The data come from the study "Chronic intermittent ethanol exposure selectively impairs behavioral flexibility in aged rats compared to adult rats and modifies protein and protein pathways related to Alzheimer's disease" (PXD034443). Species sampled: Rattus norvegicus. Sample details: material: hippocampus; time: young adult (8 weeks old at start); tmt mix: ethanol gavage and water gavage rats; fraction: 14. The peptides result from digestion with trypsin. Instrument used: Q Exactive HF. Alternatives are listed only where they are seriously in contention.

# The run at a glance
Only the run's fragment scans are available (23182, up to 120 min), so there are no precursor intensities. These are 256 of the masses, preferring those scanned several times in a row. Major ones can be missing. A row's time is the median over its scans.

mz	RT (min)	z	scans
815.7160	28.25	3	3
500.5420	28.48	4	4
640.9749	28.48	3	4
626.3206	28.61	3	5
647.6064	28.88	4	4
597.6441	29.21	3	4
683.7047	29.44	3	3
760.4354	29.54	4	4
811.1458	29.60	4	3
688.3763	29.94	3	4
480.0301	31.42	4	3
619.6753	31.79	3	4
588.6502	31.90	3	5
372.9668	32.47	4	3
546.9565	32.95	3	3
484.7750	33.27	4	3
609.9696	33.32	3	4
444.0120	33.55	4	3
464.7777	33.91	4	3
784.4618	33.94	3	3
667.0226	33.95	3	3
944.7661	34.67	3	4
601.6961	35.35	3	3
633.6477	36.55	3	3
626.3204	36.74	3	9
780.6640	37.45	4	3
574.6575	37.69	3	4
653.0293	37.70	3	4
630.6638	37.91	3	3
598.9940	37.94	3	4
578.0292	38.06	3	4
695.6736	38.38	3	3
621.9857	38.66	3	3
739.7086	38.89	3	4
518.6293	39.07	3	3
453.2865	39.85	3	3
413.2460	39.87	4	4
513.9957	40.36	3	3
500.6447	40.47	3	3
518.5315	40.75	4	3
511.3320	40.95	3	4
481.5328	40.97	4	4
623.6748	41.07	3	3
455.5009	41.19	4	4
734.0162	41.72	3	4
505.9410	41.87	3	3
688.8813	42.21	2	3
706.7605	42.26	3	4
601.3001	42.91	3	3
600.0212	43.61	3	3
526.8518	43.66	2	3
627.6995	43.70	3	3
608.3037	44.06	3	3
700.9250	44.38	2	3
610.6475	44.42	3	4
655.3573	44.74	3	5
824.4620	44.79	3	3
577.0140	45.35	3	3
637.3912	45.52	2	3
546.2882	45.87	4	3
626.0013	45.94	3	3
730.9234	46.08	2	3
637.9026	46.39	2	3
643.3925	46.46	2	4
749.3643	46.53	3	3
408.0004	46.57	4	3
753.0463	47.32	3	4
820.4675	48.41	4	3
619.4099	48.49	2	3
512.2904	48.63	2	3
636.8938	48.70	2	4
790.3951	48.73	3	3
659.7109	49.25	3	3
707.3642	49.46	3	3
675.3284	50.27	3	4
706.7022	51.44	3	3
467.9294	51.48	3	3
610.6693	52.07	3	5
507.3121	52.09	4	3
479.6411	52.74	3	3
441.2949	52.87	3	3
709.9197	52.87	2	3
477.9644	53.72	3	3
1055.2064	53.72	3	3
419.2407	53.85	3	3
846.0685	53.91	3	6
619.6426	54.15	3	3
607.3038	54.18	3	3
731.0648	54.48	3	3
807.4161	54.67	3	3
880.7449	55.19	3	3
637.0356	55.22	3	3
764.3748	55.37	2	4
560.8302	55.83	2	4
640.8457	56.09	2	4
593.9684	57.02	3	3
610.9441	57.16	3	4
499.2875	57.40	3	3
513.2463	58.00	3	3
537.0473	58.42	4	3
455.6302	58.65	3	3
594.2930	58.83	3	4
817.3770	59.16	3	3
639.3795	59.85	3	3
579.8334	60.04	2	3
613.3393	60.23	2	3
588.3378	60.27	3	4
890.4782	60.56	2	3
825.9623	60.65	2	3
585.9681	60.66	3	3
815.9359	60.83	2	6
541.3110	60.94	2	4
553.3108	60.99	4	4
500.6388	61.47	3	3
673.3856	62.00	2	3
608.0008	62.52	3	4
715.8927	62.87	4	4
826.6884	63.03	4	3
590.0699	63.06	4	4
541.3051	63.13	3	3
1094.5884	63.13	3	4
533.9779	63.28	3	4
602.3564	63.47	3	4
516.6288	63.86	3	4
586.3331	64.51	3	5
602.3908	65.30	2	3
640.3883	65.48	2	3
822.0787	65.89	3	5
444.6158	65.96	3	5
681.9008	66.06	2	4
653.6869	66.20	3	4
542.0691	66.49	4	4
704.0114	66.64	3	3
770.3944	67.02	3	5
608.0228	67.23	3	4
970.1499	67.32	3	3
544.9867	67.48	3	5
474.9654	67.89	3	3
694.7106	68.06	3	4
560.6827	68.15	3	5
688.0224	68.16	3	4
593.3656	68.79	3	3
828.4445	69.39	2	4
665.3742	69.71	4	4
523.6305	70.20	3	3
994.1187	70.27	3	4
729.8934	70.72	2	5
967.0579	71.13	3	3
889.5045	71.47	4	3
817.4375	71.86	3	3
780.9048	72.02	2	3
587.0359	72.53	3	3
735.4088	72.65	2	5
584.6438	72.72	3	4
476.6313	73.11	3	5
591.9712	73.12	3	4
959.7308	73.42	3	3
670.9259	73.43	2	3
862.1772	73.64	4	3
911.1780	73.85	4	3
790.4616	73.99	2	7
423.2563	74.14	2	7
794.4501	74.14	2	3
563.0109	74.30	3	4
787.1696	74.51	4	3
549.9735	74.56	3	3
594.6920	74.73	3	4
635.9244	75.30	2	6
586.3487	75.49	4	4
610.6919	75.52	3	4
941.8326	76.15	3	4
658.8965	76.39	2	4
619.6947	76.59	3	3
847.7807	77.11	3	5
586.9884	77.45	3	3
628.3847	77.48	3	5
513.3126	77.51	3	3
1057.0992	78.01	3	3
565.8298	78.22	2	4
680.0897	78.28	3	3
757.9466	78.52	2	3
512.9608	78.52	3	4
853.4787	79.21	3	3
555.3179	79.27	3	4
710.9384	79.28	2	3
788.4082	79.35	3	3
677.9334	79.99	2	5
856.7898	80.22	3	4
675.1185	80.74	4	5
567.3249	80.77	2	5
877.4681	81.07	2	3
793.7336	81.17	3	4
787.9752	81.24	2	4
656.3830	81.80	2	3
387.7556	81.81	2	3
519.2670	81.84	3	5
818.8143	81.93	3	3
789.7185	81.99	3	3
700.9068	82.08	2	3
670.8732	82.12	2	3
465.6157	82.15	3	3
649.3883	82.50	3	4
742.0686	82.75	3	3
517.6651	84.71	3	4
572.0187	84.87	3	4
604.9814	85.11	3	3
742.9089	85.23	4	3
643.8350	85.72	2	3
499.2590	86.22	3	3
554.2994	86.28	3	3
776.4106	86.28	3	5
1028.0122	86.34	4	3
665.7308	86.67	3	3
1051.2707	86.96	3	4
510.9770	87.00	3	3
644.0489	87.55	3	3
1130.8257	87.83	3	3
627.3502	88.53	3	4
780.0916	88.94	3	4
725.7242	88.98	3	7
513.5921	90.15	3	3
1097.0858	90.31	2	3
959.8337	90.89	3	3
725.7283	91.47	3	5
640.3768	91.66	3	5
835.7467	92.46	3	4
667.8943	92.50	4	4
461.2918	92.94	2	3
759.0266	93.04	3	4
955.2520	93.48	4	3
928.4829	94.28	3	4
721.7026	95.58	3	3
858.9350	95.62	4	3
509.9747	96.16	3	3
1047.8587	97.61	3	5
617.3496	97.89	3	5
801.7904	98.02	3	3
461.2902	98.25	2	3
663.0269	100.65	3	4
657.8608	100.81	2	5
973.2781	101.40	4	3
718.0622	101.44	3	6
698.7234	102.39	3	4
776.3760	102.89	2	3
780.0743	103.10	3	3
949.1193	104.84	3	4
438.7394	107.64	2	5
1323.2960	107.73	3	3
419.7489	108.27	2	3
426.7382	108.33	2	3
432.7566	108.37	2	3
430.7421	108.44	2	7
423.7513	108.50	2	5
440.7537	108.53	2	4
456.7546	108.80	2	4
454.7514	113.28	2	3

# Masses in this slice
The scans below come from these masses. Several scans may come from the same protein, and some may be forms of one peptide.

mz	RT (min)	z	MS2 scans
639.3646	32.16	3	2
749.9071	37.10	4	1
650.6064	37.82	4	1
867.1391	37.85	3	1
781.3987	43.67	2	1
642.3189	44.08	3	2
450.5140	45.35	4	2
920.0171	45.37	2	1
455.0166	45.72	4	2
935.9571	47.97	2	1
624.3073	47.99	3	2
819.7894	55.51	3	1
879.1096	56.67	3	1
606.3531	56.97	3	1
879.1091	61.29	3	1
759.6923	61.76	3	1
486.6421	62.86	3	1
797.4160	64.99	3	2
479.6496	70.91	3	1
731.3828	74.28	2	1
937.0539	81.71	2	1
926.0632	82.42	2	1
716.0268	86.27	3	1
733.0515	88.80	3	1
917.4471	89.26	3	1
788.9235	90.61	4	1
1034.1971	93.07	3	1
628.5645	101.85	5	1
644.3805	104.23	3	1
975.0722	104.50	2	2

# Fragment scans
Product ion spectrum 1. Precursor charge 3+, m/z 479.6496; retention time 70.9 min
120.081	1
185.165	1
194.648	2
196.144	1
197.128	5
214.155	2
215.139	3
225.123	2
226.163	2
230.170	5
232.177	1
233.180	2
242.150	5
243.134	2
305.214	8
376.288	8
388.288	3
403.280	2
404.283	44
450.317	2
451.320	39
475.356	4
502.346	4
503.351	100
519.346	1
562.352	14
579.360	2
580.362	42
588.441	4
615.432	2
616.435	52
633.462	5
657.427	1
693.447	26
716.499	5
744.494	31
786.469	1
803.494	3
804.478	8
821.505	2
Possible identities:
* [+304.2071]-VVLQLEK[+304.2071], almost certain, 99%
From: Inositol polyphosphate-5-phosphatase A (Inpp5a, D3ZZX1) (or a close relative)
Ions assigned:
m/z 503.351: b2
m/z 616.435: b3
m/z 404.283: b1
m/z 580.362: y2
m/z 451.320: y1
m/z 744.494: b4
m/z 693.447: y3
m/z 562.352: y2-H2O
m/z 376.288: a1
m/z 804.478: y4-NH3
m/z 305.214: whole tag
m/z 242.150: internal LQ
m/z 716.499: a4
m/z 475.356: a2
m/z 588.441: a3
m/z 803.494: y4-H2O
m/z 215.139: internal LE-CO
m/z 214.155: internal LQ-CO
m/z 821.505: y4
m/z 226.163: y1++
m/z 243.134: internal LE
m/z 225.123: internal LE-H2O

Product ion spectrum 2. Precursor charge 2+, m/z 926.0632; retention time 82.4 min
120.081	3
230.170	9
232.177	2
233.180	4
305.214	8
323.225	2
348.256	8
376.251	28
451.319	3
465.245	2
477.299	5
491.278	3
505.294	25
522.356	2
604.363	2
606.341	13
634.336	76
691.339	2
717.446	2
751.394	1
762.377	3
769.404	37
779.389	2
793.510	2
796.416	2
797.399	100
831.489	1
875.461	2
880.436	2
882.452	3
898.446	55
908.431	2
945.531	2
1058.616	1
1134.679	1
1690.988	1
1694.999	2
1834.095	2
Possible identities:
* [+304.2071]-ADLINNLGTIAK[+304.2071], highly likely, 90%
From: Heat shock protein HSP 90-alpha (Hsp90aa1, P82995) (or a close relative)
Ions assigned:
m/z 376.251: b1
m/z 305.214: whole tag
m/z 348.256: a1
m/z 491.278: b2
m/z 451.319: y1
m/z 604.363: b3
m/z 717.446: b4
m/z 793.510: y5
m/z 522.356: y2
m/z 945.531: b6
m/z 1058.616: b7
m/z 831.489: b5
m/z 1134.679: y8

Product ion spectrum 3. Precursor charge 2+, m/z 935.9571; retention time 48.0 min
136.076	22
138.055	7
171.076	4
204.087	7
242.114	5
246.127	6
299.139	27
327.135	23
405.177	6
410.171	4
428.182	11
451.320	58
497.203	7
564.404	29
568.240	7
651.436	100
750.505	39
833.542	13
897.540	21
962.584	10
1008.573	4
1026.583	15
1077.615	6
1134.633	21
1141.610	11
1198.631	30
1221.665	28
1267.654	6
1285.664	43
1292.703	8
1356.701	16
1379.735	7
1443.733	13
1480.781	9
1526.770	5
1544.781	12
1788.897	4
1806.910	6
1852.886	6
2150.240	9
Possible identities:
* YYTSASGDEM[+15.9949]VSLK[+304.2071], almost certain, 99%
From: Heat shock protein HSP 90-alpha (Hsp90aa1, P82995)
Ions assigned:
m/z 651.436: y3
m/z 451.320: y1
m/z 1285.664: y9
m/z 750.505: y4
m/z 1198.631: y8
m/z 564.404: y2
m/z 1221.665: y9-CH4SO
m/z 299.139: a2
m/z 327.135: b2
m/z 136.076: imm(Y)
m/z 1134.633: y8-CH4SO
m/z 897.540: y5
m/z 1356.701: y10
m/z 1026.583: y6
m/z 1443.733: y11
m/z 833.542: y5-CH4SO
m/z 1544.781: y12
m/z 1141.610: y7
m/z 428.182: b3
m/z 962.584: y6-CH4SO
m/z 1480.781: y12-CH4SO
m/z 1292.703: y10-CH4SO
m/z 1379.735: y11-CH4SO
m/z 497.203: b4-H2O
m/z 568.240: b5-H2O
m/z 1267.654: y9-H2O
m/z 1077.615: y7-CH4SO
m/z 1526.770: y12-H2O
m/z 410.171: b3-H2O
m/z 1008.573: y6-H2O

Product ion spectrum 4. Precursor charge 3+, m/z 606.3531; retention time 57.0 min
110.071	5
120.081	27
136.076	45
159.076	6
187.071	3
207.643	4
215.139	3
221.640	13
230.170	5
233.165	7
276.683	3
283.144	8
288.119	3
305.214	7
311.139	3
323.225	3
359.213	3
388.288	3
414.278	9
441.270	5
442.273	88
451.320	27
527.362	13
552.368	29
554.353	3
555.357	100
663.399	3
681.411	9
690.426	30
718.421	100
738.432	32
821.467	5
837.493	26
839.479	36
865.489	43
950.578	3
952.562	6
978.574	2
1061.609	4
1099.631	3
Possible identities:
* [+304.2071]-HIYFITGETK[+304.2071], almost certain, 99%
From: Heat shock protein HSP 90-alpha (Hsp90aa1, P82995)
Ions assigned:
m/z 718.421: b3
m/z 555.357: b2
m/z 442.273: b1
m/z 136.076: imm(Y)
m/z 865.489: b4
m/z 839.479: y5
m/z 738.432: y4
m/z 690.426: a3
m/z 552.368: y2
m/z 451.320: y1
m/z 120.081: imm(F)
m/z 837.493: a4
m/z 221.640: b1++
m/z 527.362: a2
m/z 414.278: a1
m/z 681.411: y3
m/z 283.144: internal YF-CO
m/z 305.214: whole tag
m/z 952.562: y6
m/z 159.076: internal TG
m/z 821.467: y5-H2O
m/z 110.071: imm(H)
m/z 1061.609: b6-H2O
m/z 311.139: internal YF
m/z 950.578: a5
m/z 663.399: y3-H2O
m/z 288.119: internal TGE
m/z 1099.631: y7
m/z 187.071: internal GE
m/z 215.139: internal IT
m/z 978.574: b5

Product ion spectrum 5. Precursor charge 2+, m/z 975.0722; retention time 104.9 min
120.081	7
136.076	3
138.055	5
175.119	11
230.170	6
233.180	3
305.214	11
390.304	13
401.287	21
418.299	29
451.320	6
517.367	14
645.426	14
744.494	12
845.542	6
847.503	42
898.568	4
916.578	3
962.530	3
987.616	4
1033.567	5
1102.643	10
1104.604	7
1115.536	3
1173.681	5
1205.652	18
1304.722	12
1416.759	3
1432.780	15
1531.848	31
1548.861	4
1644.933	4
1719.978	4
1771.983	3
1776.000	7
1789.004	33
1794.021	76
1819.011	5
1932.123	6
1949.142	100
Possible identities:
* [+304.2071]-IVQVTAADAFLDLIR, almost certain, 99%
From: Excitatory amino acid transporter 1 (Slc1a3, P24942)
Ions assigned:
m/z 1949.142: prec
m/z 847.503: y7
m/z 1531.848: y14
m/z 418.299: b1
m/z 401.287: y3
m/z 1205.652: y11
m/z 1432.780: y13
m/z 645.426: b3
m/z 517.367: b2
m/z 390.304: a1
m/z 1304.722: y12
m/z 744.494: b4
m/z 305.214: whole tag
m/z 175.119: y1
m/z 1102.643: b8
m/z 120.081: imm(F)
m/z 1104.604: y10
m/z 845.542: b5
m/z 1173.681: b9
m/z 1033.567: y9
m/z 987.616: b7
m/z 1548.861: b12
m/z 898.568: b6-H2O
m/z 962.530: y8
m/z 916.578: b6

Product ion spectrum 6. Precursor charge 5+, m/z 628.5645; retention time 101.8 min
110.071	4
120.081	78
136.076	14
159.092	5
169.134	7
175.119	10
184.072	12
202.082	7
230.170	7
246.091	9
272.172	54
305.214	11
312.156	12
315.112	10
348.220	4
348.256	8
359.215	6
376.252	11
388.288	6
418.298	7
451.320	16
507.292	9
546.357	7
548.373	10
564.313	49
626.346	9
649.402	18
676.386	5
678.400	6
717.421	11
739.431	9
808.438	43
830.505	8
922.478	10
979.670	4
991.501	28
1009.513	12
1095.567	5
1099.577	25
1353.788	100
Possible identities:
* [+304.2071]-GYTLLSEGIDEMVGIIYK[+304.2071]PK[+304.2071], about even, 60%
From: U5 small nuclear ribonucleoprotein 200 kDa helicase (Snrnp200, F1LNJ2), if the peptide is right
Ions assigned:
m/z 451.320: y1
m/z 136.076: imm(Y)
m/z 305.214: whole tag
m/z 548.373: y2
m/z 739.431: b4
m/z 507.292: b2-H2O
m/z 626.346: b3

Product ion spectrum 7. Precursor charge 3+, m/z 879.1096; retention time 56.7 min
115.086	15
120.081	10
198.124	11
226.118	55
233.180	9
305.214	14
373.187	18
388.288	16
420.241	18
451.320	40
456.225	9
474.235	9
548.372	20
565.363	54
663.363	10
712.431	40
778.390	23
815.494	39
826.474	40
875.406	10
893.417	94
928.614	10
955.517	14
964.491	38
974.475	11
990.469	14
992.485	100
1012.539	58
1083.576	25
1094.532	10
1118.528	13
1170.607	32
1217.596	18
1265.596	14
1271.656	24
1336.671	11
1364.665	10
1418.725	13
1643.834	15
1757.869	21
Possible identities:
* DK[+304.2071]DDDVPQFTSAGENFNK[+304.2071], almost certain, 99%
From: Cytosol aminopeptidase (Lap3, Q68FS4)
Ions assigned:
m/z 992.485: b6
m/z 893.417: b5
m/z 1012.539: y6
m/z 226.118: internal PQ
m/z 565.363: y2
m/z 451.320: y1
m/z 712.431: y3
m/z 826.474: y4
m/z 964.491: a6
m/z 1170.607: y8
m/z 1083.576: y7
m/z 1271.656: y9
m/z 778.390: b4
m/z 1217.596: b8
m/z 373.187: internal PQF
m/z 1643.834: y12
m/z 305.214: whole tag
m/z 955.517: y5
m/z 1418.725: y10
m/z 1336.671: a9
m/z 974.475: b6-H2O
m/z 198.124: internal PQ-CO
m/z 120.081: imm(F)
m/z 663.363: b3
m/z 875.406: b5-H2O
m/z 1364.665: b9
m/z 474.235: internal PQFT

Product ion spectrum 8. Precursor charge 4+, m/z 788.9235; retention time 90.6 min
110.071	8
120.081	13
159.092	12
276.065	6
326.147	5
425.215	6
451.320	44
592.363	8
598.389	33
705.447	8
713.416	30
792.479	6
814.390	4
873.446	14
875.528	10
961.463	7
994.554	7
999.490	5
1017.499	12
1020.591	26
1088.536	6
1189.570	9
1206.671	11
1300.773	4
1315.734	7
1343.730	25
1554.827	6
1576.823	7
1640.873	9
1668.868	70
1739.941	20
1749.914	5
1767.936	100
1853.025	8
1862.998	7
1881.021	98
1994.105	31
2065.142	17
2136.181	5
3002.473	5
Possible identities:
* [+304.2071]-STVLSLDWHPNNVLLAAGSC[+57.0215]DFK[+304.2071], almost certain, 99%
From: Actin-related protein 2/3 complex subunit 1A (Arpc1a, Q99PD4) (or a close relative)
Ions assigned:
m/z 1767.936: b13
m/z 1881.021: b14
m/z 1668.868: b12
m/z 451.320: y1
m/z 598.389: y2
m/z 1994.105: b15
m/z 713.416: y3
m/z 1020.591: b7
m/z 1343.730: b9
m/z 1739.941: a13
m/z 2065.142: b16
m/z 873.446: y4
m/z 120.081: imm(F)
m/z 159.092: imm(W)
m/z 1017.499: y6
m/z 1206.671: b8
m/z 1640.873: a12
m/z 592.363: b3
m/z 110.071: imm(H)
m/z 705.447: b4
m/z 1853.025: a14
m/z 1862.998: b14-H2O
m/z 1315.734: a9
m/z 425.215: internal PNNV
m/z 792.479: b5
m/z 276.065: internal C[+57.0215]D
m/z 1554.827: b11
m/z 1088.536: y7
m/z 326.147: internal PNN
m/z 2136.181: b17
m/z 1749.914: b13-H2O
m/z 999.490: y6-H2O

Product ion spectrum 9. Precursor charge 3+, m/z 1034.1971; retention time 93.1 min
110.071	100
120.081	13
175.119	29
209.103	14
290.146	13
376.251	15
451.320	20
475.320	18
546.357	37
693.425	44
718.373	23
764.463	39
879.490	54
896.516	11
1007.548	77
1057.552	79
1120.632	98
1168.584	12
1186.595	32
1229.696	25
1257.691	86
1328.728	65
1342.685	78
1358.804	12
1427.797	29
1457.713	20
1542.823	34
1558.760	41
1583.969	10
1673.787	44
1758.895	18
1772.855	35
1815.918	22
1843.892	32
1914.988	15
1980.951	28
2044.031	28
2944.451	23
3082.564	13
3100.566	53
Possible identities:
* [+304.2071]-AVAFADQLHAVDTDGVEPLESVLEDR, almost certain, 99%
From: Glutamyl-tRNA(Gln) amidotransferase subunit C, mitochondrial (Gatc, D3ZY68)
Ions assigned:
m/z 110.071: imm(H)
m/z 1120.632: b8
m/z 1257.691: b9
m/z 1057.552: y9
m/z 1342.685: y12
m/z 1007.548: b7
m/z 1328.728: b10
m/z 879.490: b6
m/z 3100.566: prec
m/z 693.425: b4
m/z 1673.787: y15
m/z 1558.760: y14
m/z 764.463: b5
m/z 546.357: b3
m/z 1772.855: y16
m/z 1542.823: b12
m/z 1186.595: y10
m/z 1843.892: y17
m/z 175.119: y1
m/z 1427.797: b11
m/z 1980.951: y18
m/z 2044.031: b17
m/z 1229.696: a9
m/z 718.373: y6
m/z 1815.918: b15
m/z 1457.713: y13
m/z 1758.895: b14
m/z 475.320: b2
m/z 1914.988: b16
m/z 376.251: b1
m/z 209.103: internal HA
m/z 120.081: imm(F)
m/z 290.146: y2
m/z 1168.584: y10-H2O

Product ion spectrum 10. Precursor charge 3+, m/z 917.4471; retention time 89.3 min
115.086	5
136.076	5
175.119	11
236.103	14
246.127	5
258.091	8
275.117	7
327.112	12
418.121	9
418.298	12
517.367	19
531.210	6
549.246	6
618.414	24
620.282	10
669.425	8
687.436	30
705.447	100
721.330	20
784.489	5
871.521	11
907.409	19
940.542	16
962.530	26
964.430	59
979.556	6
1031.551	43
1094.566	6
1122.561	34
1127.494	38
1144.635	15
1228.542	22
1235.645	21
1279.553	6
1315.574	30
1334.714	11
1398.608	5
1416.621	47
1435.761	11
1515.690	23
Possible identities:
* [+304.2071]-LVTSPC[+57.0215]C[+57.0215]IVTSTYGWTANMER, almost certain, 99%
From: Heat shock protein HSP 90-alpha (Hsp90aa1, P82995)
Ions assigned:
m/z 705.447: b4
m/z 964.430: y8
m/z 1416.621: y12
m/z 1127.494: y9
m/z 1122.561: b7
m/z 1315.574: y11
m/z 687.436: b4-H2O
m/z 962.530: b6
m/z 618.414: b3
m/z 1515.690: y13
m/z 1228.542: y10
m/z 1235.645: b8
m/z 721.330: y6
m/z 907.409: y7
m/z 517.367: b2
m/z 418.298: b1
m/z 175.119: y1
m/z 1334.714: b9
m/z 1435.761: b10
m/z 620.282: y5
m/z 418.121: internal PC[+57.0215]C[+57.0215]
m/z 258.091: internal PC[+57.0215]
m/z 1094.566: a7
m/z 549.246: y4
m/z 784.489: b5-H2O
m/z 136.076: imm(Y)
m/z 1398.608: y12-H2O

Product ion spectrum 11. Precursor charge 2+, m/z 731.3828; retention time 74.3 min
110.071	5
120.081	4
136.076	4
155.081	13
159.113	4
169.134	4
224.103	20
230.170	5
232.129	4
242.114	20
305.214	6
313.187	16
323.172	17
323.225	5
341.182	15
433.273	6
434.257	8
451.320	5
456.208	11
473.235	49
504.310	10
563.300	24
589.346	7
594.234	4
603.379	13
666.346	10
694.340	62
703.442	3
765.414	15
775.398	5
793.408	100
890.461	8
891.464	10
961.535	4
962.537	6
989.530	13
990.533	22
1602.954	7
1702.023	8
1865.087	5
Possible identities:
* [+304.2071]-EEMVPVPGSVN, almost certain, 99%
From: Excitatory amino acid transporter 1 (Slc1a3, P24942)
Ions assigned:
m/z 793.408: b4
m/z 694.340: b3
m/z 473.235: y5
m/z 563.300: b2
m/z 224.103: internal PGS-H2O
m/z 242.114: internal PGS
m/z 341.182: internal VPGS
m/z 765.414: a4
m/z 989.530: b6
m/z 155.081: internal PG
m/z 456.208: y5-NH3
m/z 666.346: a3
m/z 434.257: b1
m/z 890.461: b5
m/z 305.214: whole tag
m/z 775.398: b4-H2O
m/z 232.129: y2
m/z 961.535: a6

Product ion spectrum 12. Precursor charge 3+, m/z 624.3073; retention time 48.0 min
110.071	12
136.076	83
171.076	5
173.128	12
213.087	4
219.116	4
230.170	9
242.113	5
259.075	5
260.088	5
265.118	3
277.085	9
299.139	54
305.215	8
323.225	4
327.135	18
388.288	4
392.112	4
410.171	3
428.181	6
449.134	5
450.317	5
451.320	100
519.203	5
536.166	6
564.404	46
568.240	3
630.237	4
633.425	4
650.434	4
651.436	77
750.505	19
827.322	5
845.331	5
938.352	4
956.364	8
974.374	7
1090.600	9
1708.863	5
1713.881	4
Same neutral mass as scan 3, in a different charge state and at about the same time. Shared peaks include scan 3's b2, b3, y1, y2, y3 and y4.
Possible identities:
* YYTSASGDEM[+15.9949]VSLK[+304.2071], almost certain, 99%
From: Heat shock protein HSP 90-alpha (Hsp90aa1, P82995)
Ions assigned:
m/z 451.320: y1
m/z 136.076: imm(Y)
m/z 651.436: y3
m/z 299.139: a2
m/z 564.404: y2
m/z 750.505: y4
m/z 327.135: b2
m/z 277.085: internal EM[+15.9949]
m/z 956.364: b9-H2O
m/z 305.215: whole tag
m/z 974.374: b9
m/z 428.181: b3
m/z 845.331: b8
m/z 259.075: internal EM[+15.9949]-H2O
m/z 260.088: internal SGD
m/z 827.322: b8-H2O
m/z 449.134: internal GDEM[+15.9949]
m/z 633.425: y3-H2O
m/z 392.112: internal DEM[+15.9949]
m/z 410.171: b3-H2O
m/z 265.118: internal YT
m/z 568.240: b5-H2O

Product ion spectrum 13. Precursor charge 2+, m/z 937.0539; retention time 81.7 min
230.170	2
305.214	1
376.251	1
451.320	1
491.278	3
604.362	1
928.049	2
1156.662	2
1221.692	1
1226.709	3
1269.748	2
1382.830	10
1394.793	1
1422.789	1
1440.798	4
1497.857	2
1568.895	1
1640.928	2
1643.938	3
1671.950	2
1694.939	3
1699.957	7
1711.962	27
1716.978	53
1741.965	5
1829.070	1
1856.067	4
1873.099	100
Possible identities: not identified

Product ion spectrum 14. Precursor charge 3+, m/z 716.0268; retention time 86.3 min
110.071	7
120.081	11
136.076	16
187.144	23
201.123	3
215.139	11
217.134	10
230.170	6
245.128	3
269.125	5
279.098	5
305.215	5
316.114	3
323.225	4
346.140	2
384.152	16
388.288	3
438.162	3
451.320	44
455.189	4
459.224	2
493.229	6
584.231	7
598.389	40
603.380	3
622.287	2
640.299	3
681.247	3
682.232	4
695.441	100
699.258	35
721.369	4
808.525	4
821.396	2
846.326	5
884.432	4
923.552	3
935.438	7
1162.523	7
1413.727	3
Possible identities:
* TLYDFPGNDAEDLPFK[+304.2071], almost certain, 99%
From: Crk-like protein (Crkl, Q5U2U2)
Ions assigned:
m/z 695.441: y3
m/z 451.320: y1
m/z 598.389: y2
m/z 187.144: a2
m/z 384.152: internal PGND
m/z 136.076: imm(Y)
m/z 215.139: b2
m/z 120.081: imm(F)
m/z 217.134: internal FP-CO
m/z 584.231: internal PGNDAE
m/z 493.229: b4
m/z 305.215: whole tag
m/z 269.125: internal PGN
m/z 279.098: internal YD
m/z 808.525: y4
m/z 455.189: internal PGNDA
m/z 640.299: b5
m/z 923.552: y5
m/z 245.128: internal FP
m/z 316.114: internal DAE
m/z 622.287: b5-H2O

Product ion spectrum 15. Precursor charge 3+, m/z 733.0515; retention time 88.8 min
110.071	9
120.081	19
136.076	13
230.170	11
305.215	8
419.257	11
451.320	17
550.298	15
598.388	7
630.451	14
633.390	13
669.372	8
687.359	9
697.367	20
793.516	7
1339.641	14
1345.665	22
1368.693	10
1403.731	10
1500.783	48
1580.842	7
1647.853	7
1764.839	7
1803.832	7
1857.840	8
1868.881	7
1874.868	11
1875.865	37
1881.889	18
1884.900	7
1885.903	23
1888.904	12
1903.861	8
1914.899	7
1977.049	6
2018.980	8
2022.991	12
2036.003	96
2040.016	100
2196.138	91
Possible identities:
* [+304.2071]-NMFPPNLVEAC[+57.0215]FK[+304.2071] and a sodium ion in place of a proton (+21.982 Da), position not fixed by the fragments, highly likely, 90%
From: Excitatory amino acid transporter 1 (Slc1a3, P24942) (or a close relative)
Ions assigned:
m/z 1500.783: y10
m/z 697.367: b3
m/z 120.081: imm(F)
m/z 451.320: y1
m/z 550.298: b2
m/z 419.257: b1
m/z 1403.731: y9
m/z 1368.693: b9
m/z 669.372: a3
m/z 305.215: whole tag
m/z 1647.853: y11
m/z 598.388: y2

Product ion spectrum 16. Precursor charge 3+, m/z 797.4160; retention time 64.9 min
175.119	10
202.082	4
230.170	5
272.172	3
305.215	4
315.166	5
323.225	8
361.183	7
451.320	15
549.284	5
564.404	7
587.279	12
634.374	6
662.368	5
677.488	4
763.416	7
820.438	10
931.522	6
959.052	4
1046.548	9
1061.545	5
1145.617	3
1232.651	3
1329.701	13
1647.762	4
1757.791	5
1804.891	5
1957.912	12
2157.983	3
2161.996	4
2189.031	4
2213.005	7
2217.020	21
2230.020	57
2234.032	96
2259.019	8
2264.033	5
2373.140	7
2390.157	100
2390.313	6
Possible identities:
* [+304.2071]-EDITGPGSPSVDSSSVVTVPR, almost certain, 99%
From: FHF complex subunit HOOK-interacting protein 1B (Fhip1b, Q66H54)
Ions assigned:
m/z 1329.701: y13
m/z 175.119: y1
m/z 820.438: b5
m/z 1046.548: y10
m/z 763.416: b4
m/z 634.374: a3
m/z 931.522: y9
m/z 549.284: b2
m/z 662.368: b3
m/z 1061.545: b8
m/z 305.215: whole tag
m/z 1232.651: y12
m/z 1145.617: y11
m/z 272.172: y2

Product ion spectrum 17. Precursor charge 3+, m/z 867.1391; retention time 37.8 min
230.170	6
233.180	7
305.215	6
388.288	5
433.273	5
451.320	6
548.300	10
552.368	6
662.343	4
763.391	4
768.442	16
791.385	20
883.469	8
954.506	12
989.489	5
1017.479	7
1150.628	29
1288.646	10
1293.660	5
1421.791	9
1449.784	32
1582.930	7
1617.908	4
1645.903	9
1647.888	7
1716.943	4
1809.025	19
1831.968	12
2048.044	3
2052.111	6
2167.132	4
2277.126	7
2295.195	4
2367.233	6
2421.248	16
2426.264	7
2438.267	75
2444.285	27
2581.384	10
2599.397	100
Possible identities:
* [+304.2071]-QDNEPEK[+304.2071]PVADSETK[+304.2071], almost certain, 99%
From: Excitatory amino acid transporter 1 (Slc1a3, P24942)
Ions assigned:
m/z 2599.397: prec
m/z 1449.784: b7
m/z 1150.628: y8
m/z 791.385: b4
m/z 1809.025: y11
m/z 768.442: y4
m/z 1831.968: b11
m/z 954.506: y6
m/z 548.300: b2
m/z 1645.903: b9
m/z 1421.791: a7
m/z 883.469: y5
m/z 1017.479: b6
m/z 1582.930: y9
m/z 552.368: y2
m/z 305.215: whole tag
m/z 2052.111: y13
m/z 451.320: y1
m/z 433.273: b1
m/z 989.489: a6
m/z 1716.943: b10
m/z 662.343: b3
m/z 1617.908: a9
m/z 763.391: a4
m/z 2167.132: y14
m/z 2048.044: b13

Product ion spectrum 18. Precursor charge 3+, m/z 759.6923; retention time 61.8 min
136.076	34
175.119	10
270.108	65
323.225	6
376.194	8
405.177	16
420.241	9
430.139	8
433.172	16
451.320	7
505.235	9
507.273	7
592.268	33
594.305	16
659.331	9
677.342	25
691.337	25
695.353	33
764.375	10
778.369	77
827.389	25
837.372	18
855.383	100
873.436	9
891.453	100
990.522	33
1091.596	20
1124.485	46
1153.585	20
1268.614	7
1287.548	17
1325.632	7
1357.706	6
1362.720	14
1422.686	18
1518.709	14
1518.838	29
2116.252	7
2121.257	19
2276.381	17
Possible identities:
* [+304.2071]-DSSTC[+57.0215]PGDYVLSVSENSR, almost certain, 99%
From: Crk-like protein (Crkl, Q5U2U2)
Ions assigned:
m/z 891.453: y8
m/z 855.383: b5
m/z 778.369: y7
m/z 270.108: internal PGD
m/z 1124.485: b8
m/z 136.076: imm(Y)
m/z 695.353: b4
m/z 990.522: y9
m/z 592.268: y5
m/z 827.389: a5
m/z 691.337: y6
m/z 677.342: b4-H2O
m/z 1153.585: y10
m/z 837.372: b5-H2O
m/z 1422.686: y13
m/z 1287.548: b9
m/z 594.305: b3
m/z 433.172: internal PGDY
m/z 175.119: y1
m/z 873.436: y8-H2O
m/z 420.241: b1
m/z 505.235: y4
m/z 376.194: y3
m/z 430.139: internal C[+57.0215]PGD
m/z 1325.632: y12
m/z 507.273: b2
m/z 1268.614: y11

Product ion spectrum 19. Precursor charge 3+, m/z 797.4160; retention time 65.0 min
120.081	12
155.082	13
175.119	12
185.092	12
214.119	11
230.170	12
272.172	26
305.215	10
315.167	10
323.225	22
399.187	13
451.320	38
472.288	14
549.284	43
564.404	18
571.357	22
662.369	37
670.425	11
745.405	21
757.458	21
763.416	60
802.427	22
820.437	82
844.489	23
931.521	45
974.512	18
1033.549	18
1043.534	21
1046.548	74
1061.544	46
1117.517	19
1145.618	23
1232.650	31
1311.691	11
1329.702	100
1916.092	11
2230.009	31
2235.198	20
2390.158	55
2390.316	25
The same precursor as scan 16 and at about the same time. The peaks in common include scan 16's b8, y1, y2, y9, y10, y11, y12 and y13.
Possible identities:
* [+304.2071]-EDITGPGSPSVDSSSVVTVPR, almost certain, 99%
From: FHF complex subunit HOOK-interacting protein 1B (Fhip1b, Q66H54)
Ions assigned:
m/z 1329.702: y13
m/z 820.437: b5
m/z 1046.548: y10
m/z 763.416: b4
m/z 1061.544: b8
m/z 931.521: y9
m/z 549.284: b2
m/z 662.369: b3
m/z 1232.650: y12
m/z 272.172: y2
m/z 844.489: y8
m/z 1145.618: y11
m/z 802.427: b5-H2O
m/z 571.357: y5
m/z 745.405: b4-H2O
m/z 1043.534: b8-H2O
m/z 757.458: y7
m/z 1033.549: a8
m/z 974.512: b7
m/z 472.288: y4
m/z 155.082: internal GP
m/z 399.187: internal PSVD
m/z 185.092: internal SP
m/z 175.119: y1
m/z 1311.691: y13-H2O
m/z 670.425: y6
m/z 305.215: whole tag

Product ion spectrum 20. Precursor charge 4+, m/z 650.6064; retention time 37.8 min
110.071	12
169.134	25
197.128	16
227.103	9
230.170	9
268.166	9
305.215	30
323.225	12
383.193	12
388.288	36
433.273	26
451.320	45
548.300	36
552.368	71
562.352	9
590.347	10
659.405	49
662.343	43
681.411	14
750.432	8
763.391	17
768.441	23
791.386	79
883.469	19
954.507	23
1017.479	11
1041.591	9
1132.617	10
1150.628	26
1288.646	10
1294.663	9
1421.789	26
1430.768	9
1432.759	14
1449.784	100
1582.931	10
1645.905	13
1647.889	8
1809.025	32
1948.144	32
The same neutral mass as scan 17, in a different charge state and at about the same time. Recurring here: that scan's y1, y2, y4, y5, y6, y8, y9 and y11.
Possible identities:
* [+304.2071]-QDNEPEK[+304.2071]PVADSETK[+304.2071], almost certain, 99%
From: Excitatory amino acid transporter 1 (Slc1a3, P24942)
Ions assigned:
m/z 1449.784: b7
m/z 791.386: b4
m/z 552.368: y2
m/z 659.405: internal PEK[+304.2071]
m/z 451.320: y1
m/z 662.343: b3
m/z 548.300: b2
m/z 1809.025: y11
m/z 305.215: whole tag
m/z 1421.789: a7
m/z 1150.628: y8
m/z 433.273: b1
m/z 169.134: internal PV-CO
m/z 768.441: y4
m/z 954.507: y6
m/z 883.469: y5
m/z 763.391: a4
m/z 197.128: internal PV
m/z 681.411: y3
m/z 1432.759: b7-NH3
m/z 1645.905: b9
m/z 383.193: internal PVAD
m/z 1017.479: b6
m/z 1132.617: y8-H2O
m/z 1582.931: y9
m/z 227.103: internal EP
m/z 268.166: internal PVA
m/z 562.352: internal EK[+304.2071]
m/z 750.432: y4-H2O

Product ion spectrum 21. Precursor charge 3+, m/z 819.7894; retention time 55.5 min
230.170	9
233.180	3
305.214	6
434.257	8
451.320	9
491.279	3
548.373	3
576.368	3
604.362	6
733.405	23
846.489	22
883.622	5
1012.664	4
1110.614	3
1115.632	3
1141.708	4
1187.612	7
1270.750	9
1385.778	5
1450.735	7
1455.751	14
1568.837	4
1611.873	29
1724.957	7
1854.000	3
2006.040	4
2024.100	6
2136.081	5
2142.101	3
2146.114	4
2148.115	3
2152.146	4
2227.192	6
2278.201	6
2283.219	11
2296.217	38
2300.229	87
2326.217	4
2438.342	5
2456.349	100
Possible identities:
* [+304.2071]-EGLELPEDEEEK[+304.2071]K[+304.2071], almost certain, 99%
From: Heat shock protein HSP 90-alpha (Hsp90aa1, P82995) (or a close relative)
Ions assigned:
m/z 1611.873: y8
m/z 733.405: b4
m/z 846.489: b5
m/z 1270.750: y5
m/z 451.320: y1
m/z 434.257: b1
m/z 1187.612: b8
m/z 1724.957: y9
m/z 305.214: whole tag
m/z 604.362: b3
m/z 2024.100: y12
m/z 1385.778: y6
m/z 883.622: y2
m/z 1012.664: y3
m/z 1141.708: y4
m/z 491.279: b2
m/z 1854.000: y10
m/z 576.368: a3

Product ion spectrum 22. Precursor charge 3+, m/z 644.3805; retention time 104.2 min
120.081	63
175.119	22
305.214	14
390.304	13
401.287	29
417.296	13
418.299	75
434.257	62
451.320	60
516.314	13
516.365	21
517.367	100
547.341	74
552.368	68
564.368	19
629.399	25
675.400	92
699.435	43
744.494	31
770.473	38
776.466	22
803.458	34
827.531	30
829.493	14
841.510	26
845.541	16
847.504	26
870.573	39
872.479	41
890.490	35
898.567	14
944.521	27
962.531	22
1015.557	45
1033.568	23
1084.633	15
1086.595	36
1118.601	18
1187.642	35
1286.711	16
Against scan 5, this peptide measures about 18.01 Da lighter. Shared peaks include scan 5's b1, b2, b4, b5, y1, y3 and y7. Shifted by that mass: that scan's b8 to 1084.633, y8 to 944.521, y9 to 1015.557, y10 to 1086.595, y11 to 1187.642.
Possible identities:
* [+304.2071]-IVQVTAAD[-18.0106]AFLDLIR, more likely than not, 75%
From: Excitatory amino acid transporter 1 (Slc1a3, P24942), if the peptide is right
Ions assigned:
m/z 517.367: b2
m/z 418.299: b1
m/z 120.081: imm(F)
m/z 1015.557: y9
m/z 1086.595: y10
m/z 1187.642: y11
m/z 744.494: b4
m/z 827.531: b5-H2O
m/z 401.287: y3
m/z 944.521: y8
m/z 847.504: y7
m/z 629.399: y5
m/z 175.119: y1
m/z 776.466: y6
m/z 845.541: b5
m/z 1286.711: y12
m/z 1084.633: b8
m/z 898.567: b6-H2O
m/z 305.214: whole tag
m/z 829.493: y7-H2O
m/z 516.314: y4
m/z 390.304: a1

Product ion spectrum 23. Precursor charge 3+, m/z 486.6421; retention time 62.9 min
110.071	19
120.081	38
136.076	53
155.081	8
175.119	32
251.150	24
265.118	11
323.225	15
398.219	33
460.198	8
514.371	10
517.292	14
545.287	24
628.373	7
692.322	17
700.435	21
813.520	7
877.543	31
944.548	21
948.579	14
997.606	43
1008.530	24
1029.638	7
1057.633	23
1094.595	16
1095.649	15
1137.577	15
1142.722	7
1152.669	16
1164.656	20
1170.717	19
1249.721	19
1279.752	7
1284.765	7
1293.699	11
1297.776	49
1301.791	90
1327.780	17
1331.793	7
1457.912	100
Possible identities:
* [+304.2071]-RPSLGELLLR, almost certain, 99%
From: FHF complex subunit HOOK-interacting protein 1B (Fhip1b, Q66H54)
Ions assigned:
m/z 1457.912: prec
m/z 997.606: y9
m/z 175.119: y1
m/z 1057.633: b7
m/z 944.548: b6
m/z 700.435: y6
m/z 1170.717: b8
m/z 514.371: y4
m/z 1142.722: a8
m/z 628.373: b3-NH3
m/z 1029.638: a7
m/z 813.520: y7

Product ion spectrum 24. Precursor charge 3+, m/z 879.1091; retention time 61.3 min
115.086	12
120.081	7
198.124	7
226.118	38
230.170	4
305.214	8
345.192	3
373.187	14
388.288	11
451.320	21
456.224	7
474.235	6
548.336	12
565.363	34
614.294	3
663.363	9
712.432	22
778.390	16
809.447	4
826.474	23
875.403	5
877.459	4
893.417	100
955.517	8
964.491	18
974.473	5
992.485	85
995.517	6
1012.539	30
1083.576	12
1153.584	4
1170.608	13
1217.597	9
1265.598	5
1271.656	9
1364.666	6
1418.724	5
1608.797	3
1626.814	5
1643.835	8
Same precursor as scan 7, but 5 min later. Recurring here: scan 7's y4, y5, y6, y7, y8, y9, y10 and y12.
Possible identities:
* DK[+304.2071]DDDVPQFTSAGENFNK[+304.2071], almost certain, 98%
From: Cytosol aminopeptidase (Lap3, Q68FS4)
Ions assigned:
m/z 893.417: b5
m/z 992.485: b6
m/z 226.118: internal PQ
m/z 565.363: y2
m/z 1012.539: y6
m/z 826.474: y4
m/z 712.432: y3
m/z 451.320: y1
m/z 964.491: a6
m/z 778.390: b4
m/z 373.187: internal PQF
m/z 1170.608: y8
m/z 548.336: b2
m/z 1083.576: y7
m/z 1271.656: y9
m/z 1217.597: b8
m/z 663.363: b3
m/z 1643.835: y12
m/z 305.214: whole tag
m/z 955.517: y5
m/z 120.081: imm(F)
m/z 198.124: internal PQ-CO
m/z 474.235: internal PQFT
m/z 1364.666: b9
m/z 995.517: y6-NH3
m/z 974.473: b6-H2O
m/z 1418.724: y10
m/z 875.403: b5-H2O
m/z 1626.814: y12-NH3
m/z 1153.584: y8-NH3
m/z 809.447: y4-NH3

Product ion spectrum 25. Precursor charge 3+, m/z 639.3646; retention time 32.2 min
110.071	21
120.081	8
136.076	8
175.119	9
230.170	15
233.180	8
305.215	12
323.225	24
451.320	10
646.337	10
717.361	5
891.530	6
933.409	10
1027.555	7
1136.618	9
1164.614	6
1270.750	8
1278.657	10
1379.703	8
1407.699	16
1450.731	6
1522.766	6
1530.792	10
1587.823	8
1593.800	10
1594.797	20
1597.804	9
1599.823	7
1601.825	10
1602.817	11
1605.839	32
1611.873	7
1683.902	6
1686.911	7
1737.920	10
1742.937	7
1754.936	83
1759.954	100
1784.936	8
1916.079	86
Possible identities:
* [+304.2071]-PEDEEEK[+304.2071]K[+304.2071], less likely, 35%
From: Heat shock protein HSP 90-alpha (Hsp90aa1, P82995) (or a close relative), if the peptide is right
Ions assigned:
m/z 1916.079: prec
m/z 305.215: whole tag
m/z 451.320: y1
m/z 646.337: b3
m/z 1270.750: y5

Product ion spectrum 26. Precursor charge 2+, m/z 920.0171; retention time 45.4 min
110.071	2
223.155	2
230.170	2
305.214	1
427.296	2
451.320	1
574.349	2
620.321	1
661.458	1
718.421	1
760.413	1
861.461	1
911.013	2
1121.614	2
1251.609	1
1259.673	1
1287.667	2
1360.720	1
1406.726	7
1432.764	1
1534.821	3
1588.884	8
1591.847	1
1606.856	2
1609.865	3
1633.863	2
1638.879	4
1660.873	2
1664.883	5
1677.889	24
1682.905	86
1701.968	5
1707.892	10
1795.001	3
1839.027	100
Possible identities:
* [+304.2071]-HIYFITGETK[+304.2071] with a sodium ion in place of a proton (+21.982 Da) (unlocalised), about even, 40%
From: Heat shock protein HSP 90-alpha (Hsp90aa1, P82995), if the peptide is right
Ions assigned:
m/z 1839.027: prec
m/z 1287.667: b8
m/z 1121.614: y7
m/z 911.013: prec-H2O++
m/z 110.071: imm(H)
m/z 861.461: y5
m/z 305.214: whole tag
m/z 760.413: y4
m/z 451.320: y1
m/z 1259.673: a8
m/z 718.421: b3

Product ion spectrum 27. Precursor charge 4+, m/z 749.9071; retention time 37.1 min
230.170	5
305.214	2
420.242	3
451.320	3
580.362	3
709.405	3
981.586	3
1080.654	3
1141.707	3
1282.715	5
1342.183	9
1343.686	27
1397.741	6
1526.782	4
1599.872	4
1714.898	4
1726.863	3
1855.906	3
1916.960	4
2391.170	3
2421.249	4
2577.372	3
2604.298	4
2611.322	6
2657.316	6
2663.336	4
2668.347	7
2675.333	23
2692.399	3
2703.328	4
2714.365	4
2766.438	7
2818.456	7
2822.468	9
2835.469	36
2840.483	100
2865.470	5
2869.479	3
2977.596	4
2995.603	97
Possible identities:
* [+304.2071]-DK[+304.2071]EVSDDEAEEK[+304.2071]EEK[+304.2071], highly likely, 90%
From: Heat shock protein HSP 90-alpha (Hsp90aa1, P82995)
Ions assigned:
m/z 1397.741: b7
m/z 1282.715: b6
m/z 1526.782: b8
m/z 1714.898: y9
m/z 1599.872: y8
m/z 1916.960: y11
m/z 2577.372: y14
m/z 1726.863: b10
m/z 1080.654: b4
m/z 420.242: b1
m/z 709.405: y3
m/z 451.320: y1
m/z 580.362: y2
m/z 981.586: b3
m/z 1855.906: b11
m/z 1141.707: y4
m/z 305.214: whole tag

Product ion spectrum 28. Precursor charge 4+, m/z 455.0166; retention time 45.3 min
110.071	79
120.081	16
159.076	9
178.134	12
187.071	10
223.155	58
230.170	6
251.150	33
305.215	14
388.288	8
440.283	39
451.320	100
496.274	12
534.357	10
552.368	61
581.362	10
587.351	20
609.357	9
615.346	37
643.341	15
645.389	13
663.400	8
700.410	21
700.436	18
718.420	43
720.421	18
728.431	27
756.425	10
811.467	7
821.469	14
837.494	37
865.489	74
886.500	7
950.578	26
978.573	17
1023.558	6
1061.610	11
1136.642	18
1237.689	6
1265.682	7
Same neutral mass as scan 4, in a different charge state, but 12 min earlier. Shared peaks include scan 4's b3, b4, b5, y1 and y2.
Possible identities:
* [+304.2071]-HIYFITGETK[+304.2071], almost certain, 99%
From: Heat shock protein HSP 90-alpha (Hsp90aa1, P82995)
Ions assigned:
m/z 451.320: y1
m/z 110.071: imm(H)
m/z 865.489: b4
m/z 552.368: y2
m/z 718.420: b3
m/z 837.494: a4
m/z 950.578: a5
m/z 700.410: b3-H2O
m/z 1136.642: b7
m/z 720.421: y4-H2O
m/z 978.573: b5
m/z 120.081: imm(F)
m/z 305.215: whole tag
m/z 821.469: y5-H2O
m/z 1061.610: b6-H2O
m/z 187.071: internal GE
m/z 534.357: y2-H2O
m/z 159.076: internal TG
m/z 663.400: y3-H2O
m/z 1265.682: b8
m/z 1237.689: a8

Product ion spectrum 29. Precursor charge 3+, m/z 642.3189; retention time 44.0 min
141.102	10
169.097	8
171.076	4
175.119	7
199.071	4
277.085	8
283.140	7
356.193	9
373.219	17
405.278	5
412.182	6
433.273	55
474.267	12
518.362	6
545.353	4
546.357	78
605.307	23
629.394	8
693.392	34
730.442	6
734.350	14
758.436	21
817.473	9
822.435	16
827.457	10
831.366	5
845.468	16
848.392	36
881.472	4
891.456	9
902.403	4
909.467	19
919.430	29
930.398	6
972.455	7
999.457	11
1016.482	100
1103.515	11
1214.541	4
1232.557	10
Possible identities:
* [+304.2071]-QLM[+15.9949]ESPANEMTPTR, almost certain, 99%
From: Cytosol aminopeptidase (Lap3, Q68FS4)
Ions assigned:
m/z 1016.482: y9
m/z 546.357: b2
m/z 433.273: b1
m/z 848.392: y7
m/z 693.392: b3
m/z 919.430: y8
m/z 605.307: y5
m/z 758.436: b4-CH4SO
m/z 909.467: b5
m/z 373.219: y3
m/z 845.468: b5-CH4SO
m/z 822.435: b4
m/z 734.350: y6
m/z 474.267: y4
m/z 1103.515: y10
m/z 999.457: y9-NH3
m/z 141.102: internal PA-CO
m/z 1232.557: y11
m/z 891.456: b5-H2O
m/z 356.193: y3-NH3
m/z 277.085: internal M[+15.9949]E
m/z 169.097: internal PA
m/z 629.394: b3-CH4SO
m/z 283.140: internal PAN
m/z 175.119: y1
m/z 518.362: a2
m/z 412.182: internal PANE
m/z 405.278: a1
m/z 831.366: y7-NH3
m/z 1214.541: y11-H2O
m/z 902.403: y8-NH3
m/z 881.472: a5

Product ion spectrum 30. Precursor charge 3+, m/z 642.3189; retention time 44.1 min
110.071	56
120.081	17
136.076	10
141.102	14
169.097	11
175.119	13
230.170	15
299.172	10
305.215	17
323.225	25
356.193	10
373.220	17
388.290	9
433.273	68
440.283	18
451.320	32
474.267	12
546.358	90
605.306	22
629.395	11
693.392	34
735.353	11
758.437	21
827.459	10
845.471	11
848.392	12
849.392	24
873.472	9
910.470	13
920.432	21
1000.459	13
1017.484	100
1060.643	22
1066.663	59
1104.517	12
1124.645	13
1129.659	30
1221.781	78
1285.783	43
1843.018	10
Same precursor as scan 29 and at about the same time. Shared peaks include scan 29's b1, b2, b3, y1, y3, y4, y5 and y7.
Possible identities:
* [+304.2071]-QLM[+15.9949]ESPANEMTPTR, almost certain, 99%
From: Cytosol aminopeptidase (Lap3, Q68FS4)
Ions assigned:
m/z 546.358: b2
m/z 433.273: b1
m/z 693.392: b3
m/z 605.306: y5
m/z 758.437: b4-CH4SO
m/z 305.215: whole tag
m/z 373.220: y3
m/z 175.119: y1
m/z 474.267: y4
m/z 848.392: y7
m/z 629.395: b3-CH4SO
m/z 845.471: b5-CH4SO
m/z 356.193: y3-NH3

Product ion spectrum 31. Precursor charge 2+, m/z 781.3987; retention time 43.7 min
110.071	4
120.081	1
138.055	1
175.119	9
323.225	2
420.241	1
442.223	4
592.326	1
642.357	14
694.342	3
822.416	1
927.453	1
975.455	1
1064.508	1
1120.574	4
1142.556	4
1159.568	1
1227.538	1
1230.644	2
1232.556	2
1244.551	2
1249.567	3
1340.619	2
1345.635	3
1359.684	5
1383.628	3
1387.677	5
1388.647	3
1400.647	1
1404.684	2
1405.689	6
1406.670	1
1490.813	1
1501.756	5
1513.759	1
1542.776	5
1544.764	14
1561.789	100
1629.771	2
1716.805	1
Possible identities:
* [+304.2071]-DQVANSAFVER + a sodium ion in place of a proton (+21.982 Da) (site open), about even, 40%
From: Heat shock protein HSP 90-alpha (Hsp90aa1, P82995), if the peptide is right
Ions assigned:
m/z 1561.789: prec
m/z 175.119: y1
m/z 1387.677: b10
m/z 1359.684: a10
m/z 1120.574: y10
m/z 442.223: b1
m/z 1159.568: b8
m/z 120.081: imm(F)
m/z 822.416: y7

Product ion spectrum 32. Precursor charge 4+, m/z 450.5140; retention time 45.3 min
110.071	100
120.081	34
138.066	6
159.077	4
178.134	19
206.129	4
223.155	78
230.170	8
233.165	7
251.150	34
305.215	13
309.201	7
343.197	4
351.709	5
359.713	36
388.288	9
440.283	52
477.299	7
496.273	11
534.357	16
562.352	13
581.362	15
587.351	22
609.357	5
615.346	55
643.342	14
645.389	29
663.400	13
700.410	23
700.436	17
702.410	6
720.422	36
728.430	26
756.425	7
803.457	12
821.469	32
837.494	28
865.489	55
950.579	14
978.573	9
Compared with scan 28, this peptide measures about 18.01 Da lighter. Recurring here: that scan's b4 and b5. Moved by the same mass: scan 28's y2 to 534.357.
Possible identities:
* [+304.2071]-HIYFITGET[-18.0106]K[+304.2071], highly likely, 90%
From: Heat shock protein HSP 90-alpha (Hsp90aa1, P82995)
Ions assigned:
m/z 110.071: imm(H)
m/z 865.489: b4
m/z 720.422: y4
m/z 359.713: b3++
m/z 120.081: imm(F)
m/z 821.469: y5
m/z 645.389: y3-H2O
m/z 837.494: a4
m/z 700.410: b3-H2O
m/z 534.357: y2
m/z 950.579: a5
m/z 305.215: whole tag
m/z 663.400: y3
m/z 803.457: y5-H2O
m/z 978.573: b5
m/z 702.410: y4-H2O
m/z 351.709: y4-H2O++
m/z 159.077: internal TG

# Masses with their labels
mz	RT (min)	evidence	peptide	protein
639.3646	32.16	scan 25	[+304.2071]-PEDEEEK[+304.2071]K[+304.2071] (only a guess)	Hsp90aa1 (or a close relative), if the peptide is right
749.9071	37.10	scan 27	[+304.2071]-DK[+304.2071]EVSDDEAEEK[+304.2071]EEK[+304.2071]	Hsp90aa1
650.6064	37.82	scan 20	[+304.2071]-QDNEPEK[+304.2071]PVADSETK[+304.2071]	Slc1a3
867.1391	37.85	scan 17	[+304.2071]-QDNEPEK[+304.2071]PVADSETK[+304.2071]	Slc1a3
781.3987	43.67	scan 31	[+304.2071]-DQVANSAFVER, carrying a sodium ion in place of a proton (+21.982 Da) at an undetermined site (only a guess)	Hsp90aa1, if the peptide is right
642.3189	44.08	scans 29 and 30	[+304.2071]-QLM[+15.9949]ESPANEMTPTR	Lap3
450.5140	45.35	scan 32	[+304.2071]-HIYFITGET[-18.0106]K[+304.2071]	Hsp90aa1
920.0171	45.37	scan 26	[+304.2071]-HIYFITGETK[+304.2071] with a sodium ion in place of a proton (+21.982 Da); the site is not settled (only a guess)	Hsp90aa1, if the peptide is right
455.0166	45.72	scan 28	[+304.2071]-HIYFITGETK[+304.2071]	Hsp90aa1
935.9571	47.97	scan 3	YYTSASGDEM[+15.9949]VSLK[+304.2071]	Hsp90aa1
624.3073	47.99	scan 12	YYTSASGDEM[+15.9949]VSLK[+304.2071]	Hsp90aa1
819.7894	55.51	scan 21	[+304.2071]-EGLELPEDEEEK[+304.2071]K[+304.2071]	Hsp90aa1 (or a close relative)
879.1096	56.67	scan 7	DK[+304.2071]DDDVPQFTSAGENFNK[+304.2071]	Lap3
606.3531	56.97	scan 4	[+304.2071]-HIYFITGETK[+304.2071]	Hsp90aa1
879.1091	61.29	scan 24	DK[+304.2071]DDDVPQFTSAGENFNK[+304.2071]	Lap3
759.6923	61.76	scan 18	[+304.2071]-DSSTC[+57.0215]PGDYVLSVSENSR	Crkl
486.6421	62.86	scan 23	[+304.2071]-RPSLGELLLR	Fhip1b
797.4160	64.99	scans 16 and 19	[+304.2071]-EDITGPGSPSVDSSSVVTVPR	Fhip1b
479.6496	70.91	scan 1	[+304.2071]-VVLQLEK[+304.2071]	Inpp5a (or a close relative)
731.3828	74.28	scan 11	[+304.2071]-EEMVPVPGSVN	Slc1a3
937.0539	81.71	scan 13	unlabelled	-
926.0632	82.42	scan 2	[+304.2071]-ADLINNLGTIAK[+304.2071]	Hsp90aa1 (or a close relative)
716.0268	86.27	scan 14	TLYDFPGNDAEDLPFK[+304.2071]	Crkl
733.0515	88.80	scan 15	[+304.2071]-NMFPPNLVEAC[+57.0215]FK[+304.2071] with a sodium ion in place of a proton (+21.982 Da); the site is not settled	Slc1a3 (or a close relative)
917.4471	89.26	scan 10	[+304.2071]-LVTSPC[+57.0215]C[+57.0215]IVTSTYGWTANMER	Hsp90aa1
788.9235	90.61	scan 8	[+304.2071]-STVLSLDWHPNNVLLAAGSC[+57.0215]DFK[+304.2071]	Arpc1a (or a close relative)
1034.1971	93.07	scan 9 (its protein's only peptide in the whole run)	[+304.2071]-AVAFADQLHAVDTDGVEPLESVLEDR	Gatc (rests on one peptide)
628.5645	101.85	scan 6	[+304.2071]-GYTLLSEGIDEMVGIIYK[+304.2071]PK[+304.2071] (uncertain)	Snrnp200, if the peptide is right
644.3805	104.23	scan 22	[+304.2071]-IVQVTAAD[-18.0106]AFLDLIR (uncertain)	Slc1a3, if the peptide is right
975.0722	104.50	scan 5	[+304.2071]-IVQVTAADAFLDLIR	Slc1a3

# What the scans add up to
- Scans 2, 3, 4, 10, 12, 21, 27, 28 and 32: 6 peptides of Heat shock protein HSP 90-alpha (Hsp90aa1, P82995). These scans cover residues 101-112, 227-241, 466-479, 491-500, 548-560 and 593-613 of its 733 residues. 2 of the peptides could also come from a close relative. Scans 25, 26 and 31 may belong here too.
- Scans 5, 11, 15, 17 and 20: 4 peptides of Excitatory amino acid transporter 1 (Slc1a3, P24942). These scans cover residues 161-188, 229-239 and 528-542 of its 543 residues. 1 of the peptides could also come from a close relative. Scan 22 may belong here too.
- Scans 7, 24, 29 and 30: 2 peptides of Cytosol aminopeptidase (Lap3, Q68FS4). These scans cover residues 44-61 and 201-214 of its 519 residues.
- Scans 14 and 18: 2 peptides of Crk-like protein (Crkl, Q5U2U2). These scans cover residues 40-57 and 130-145 of its 303 residues.
- Scans 16, 19 and 23: 2 peptides of FHF complex subunit HOOK-interacting protein 1B (Fhip1b, Q66H54). These scans cover residues 489-509 and 677-686 of its 791 residues.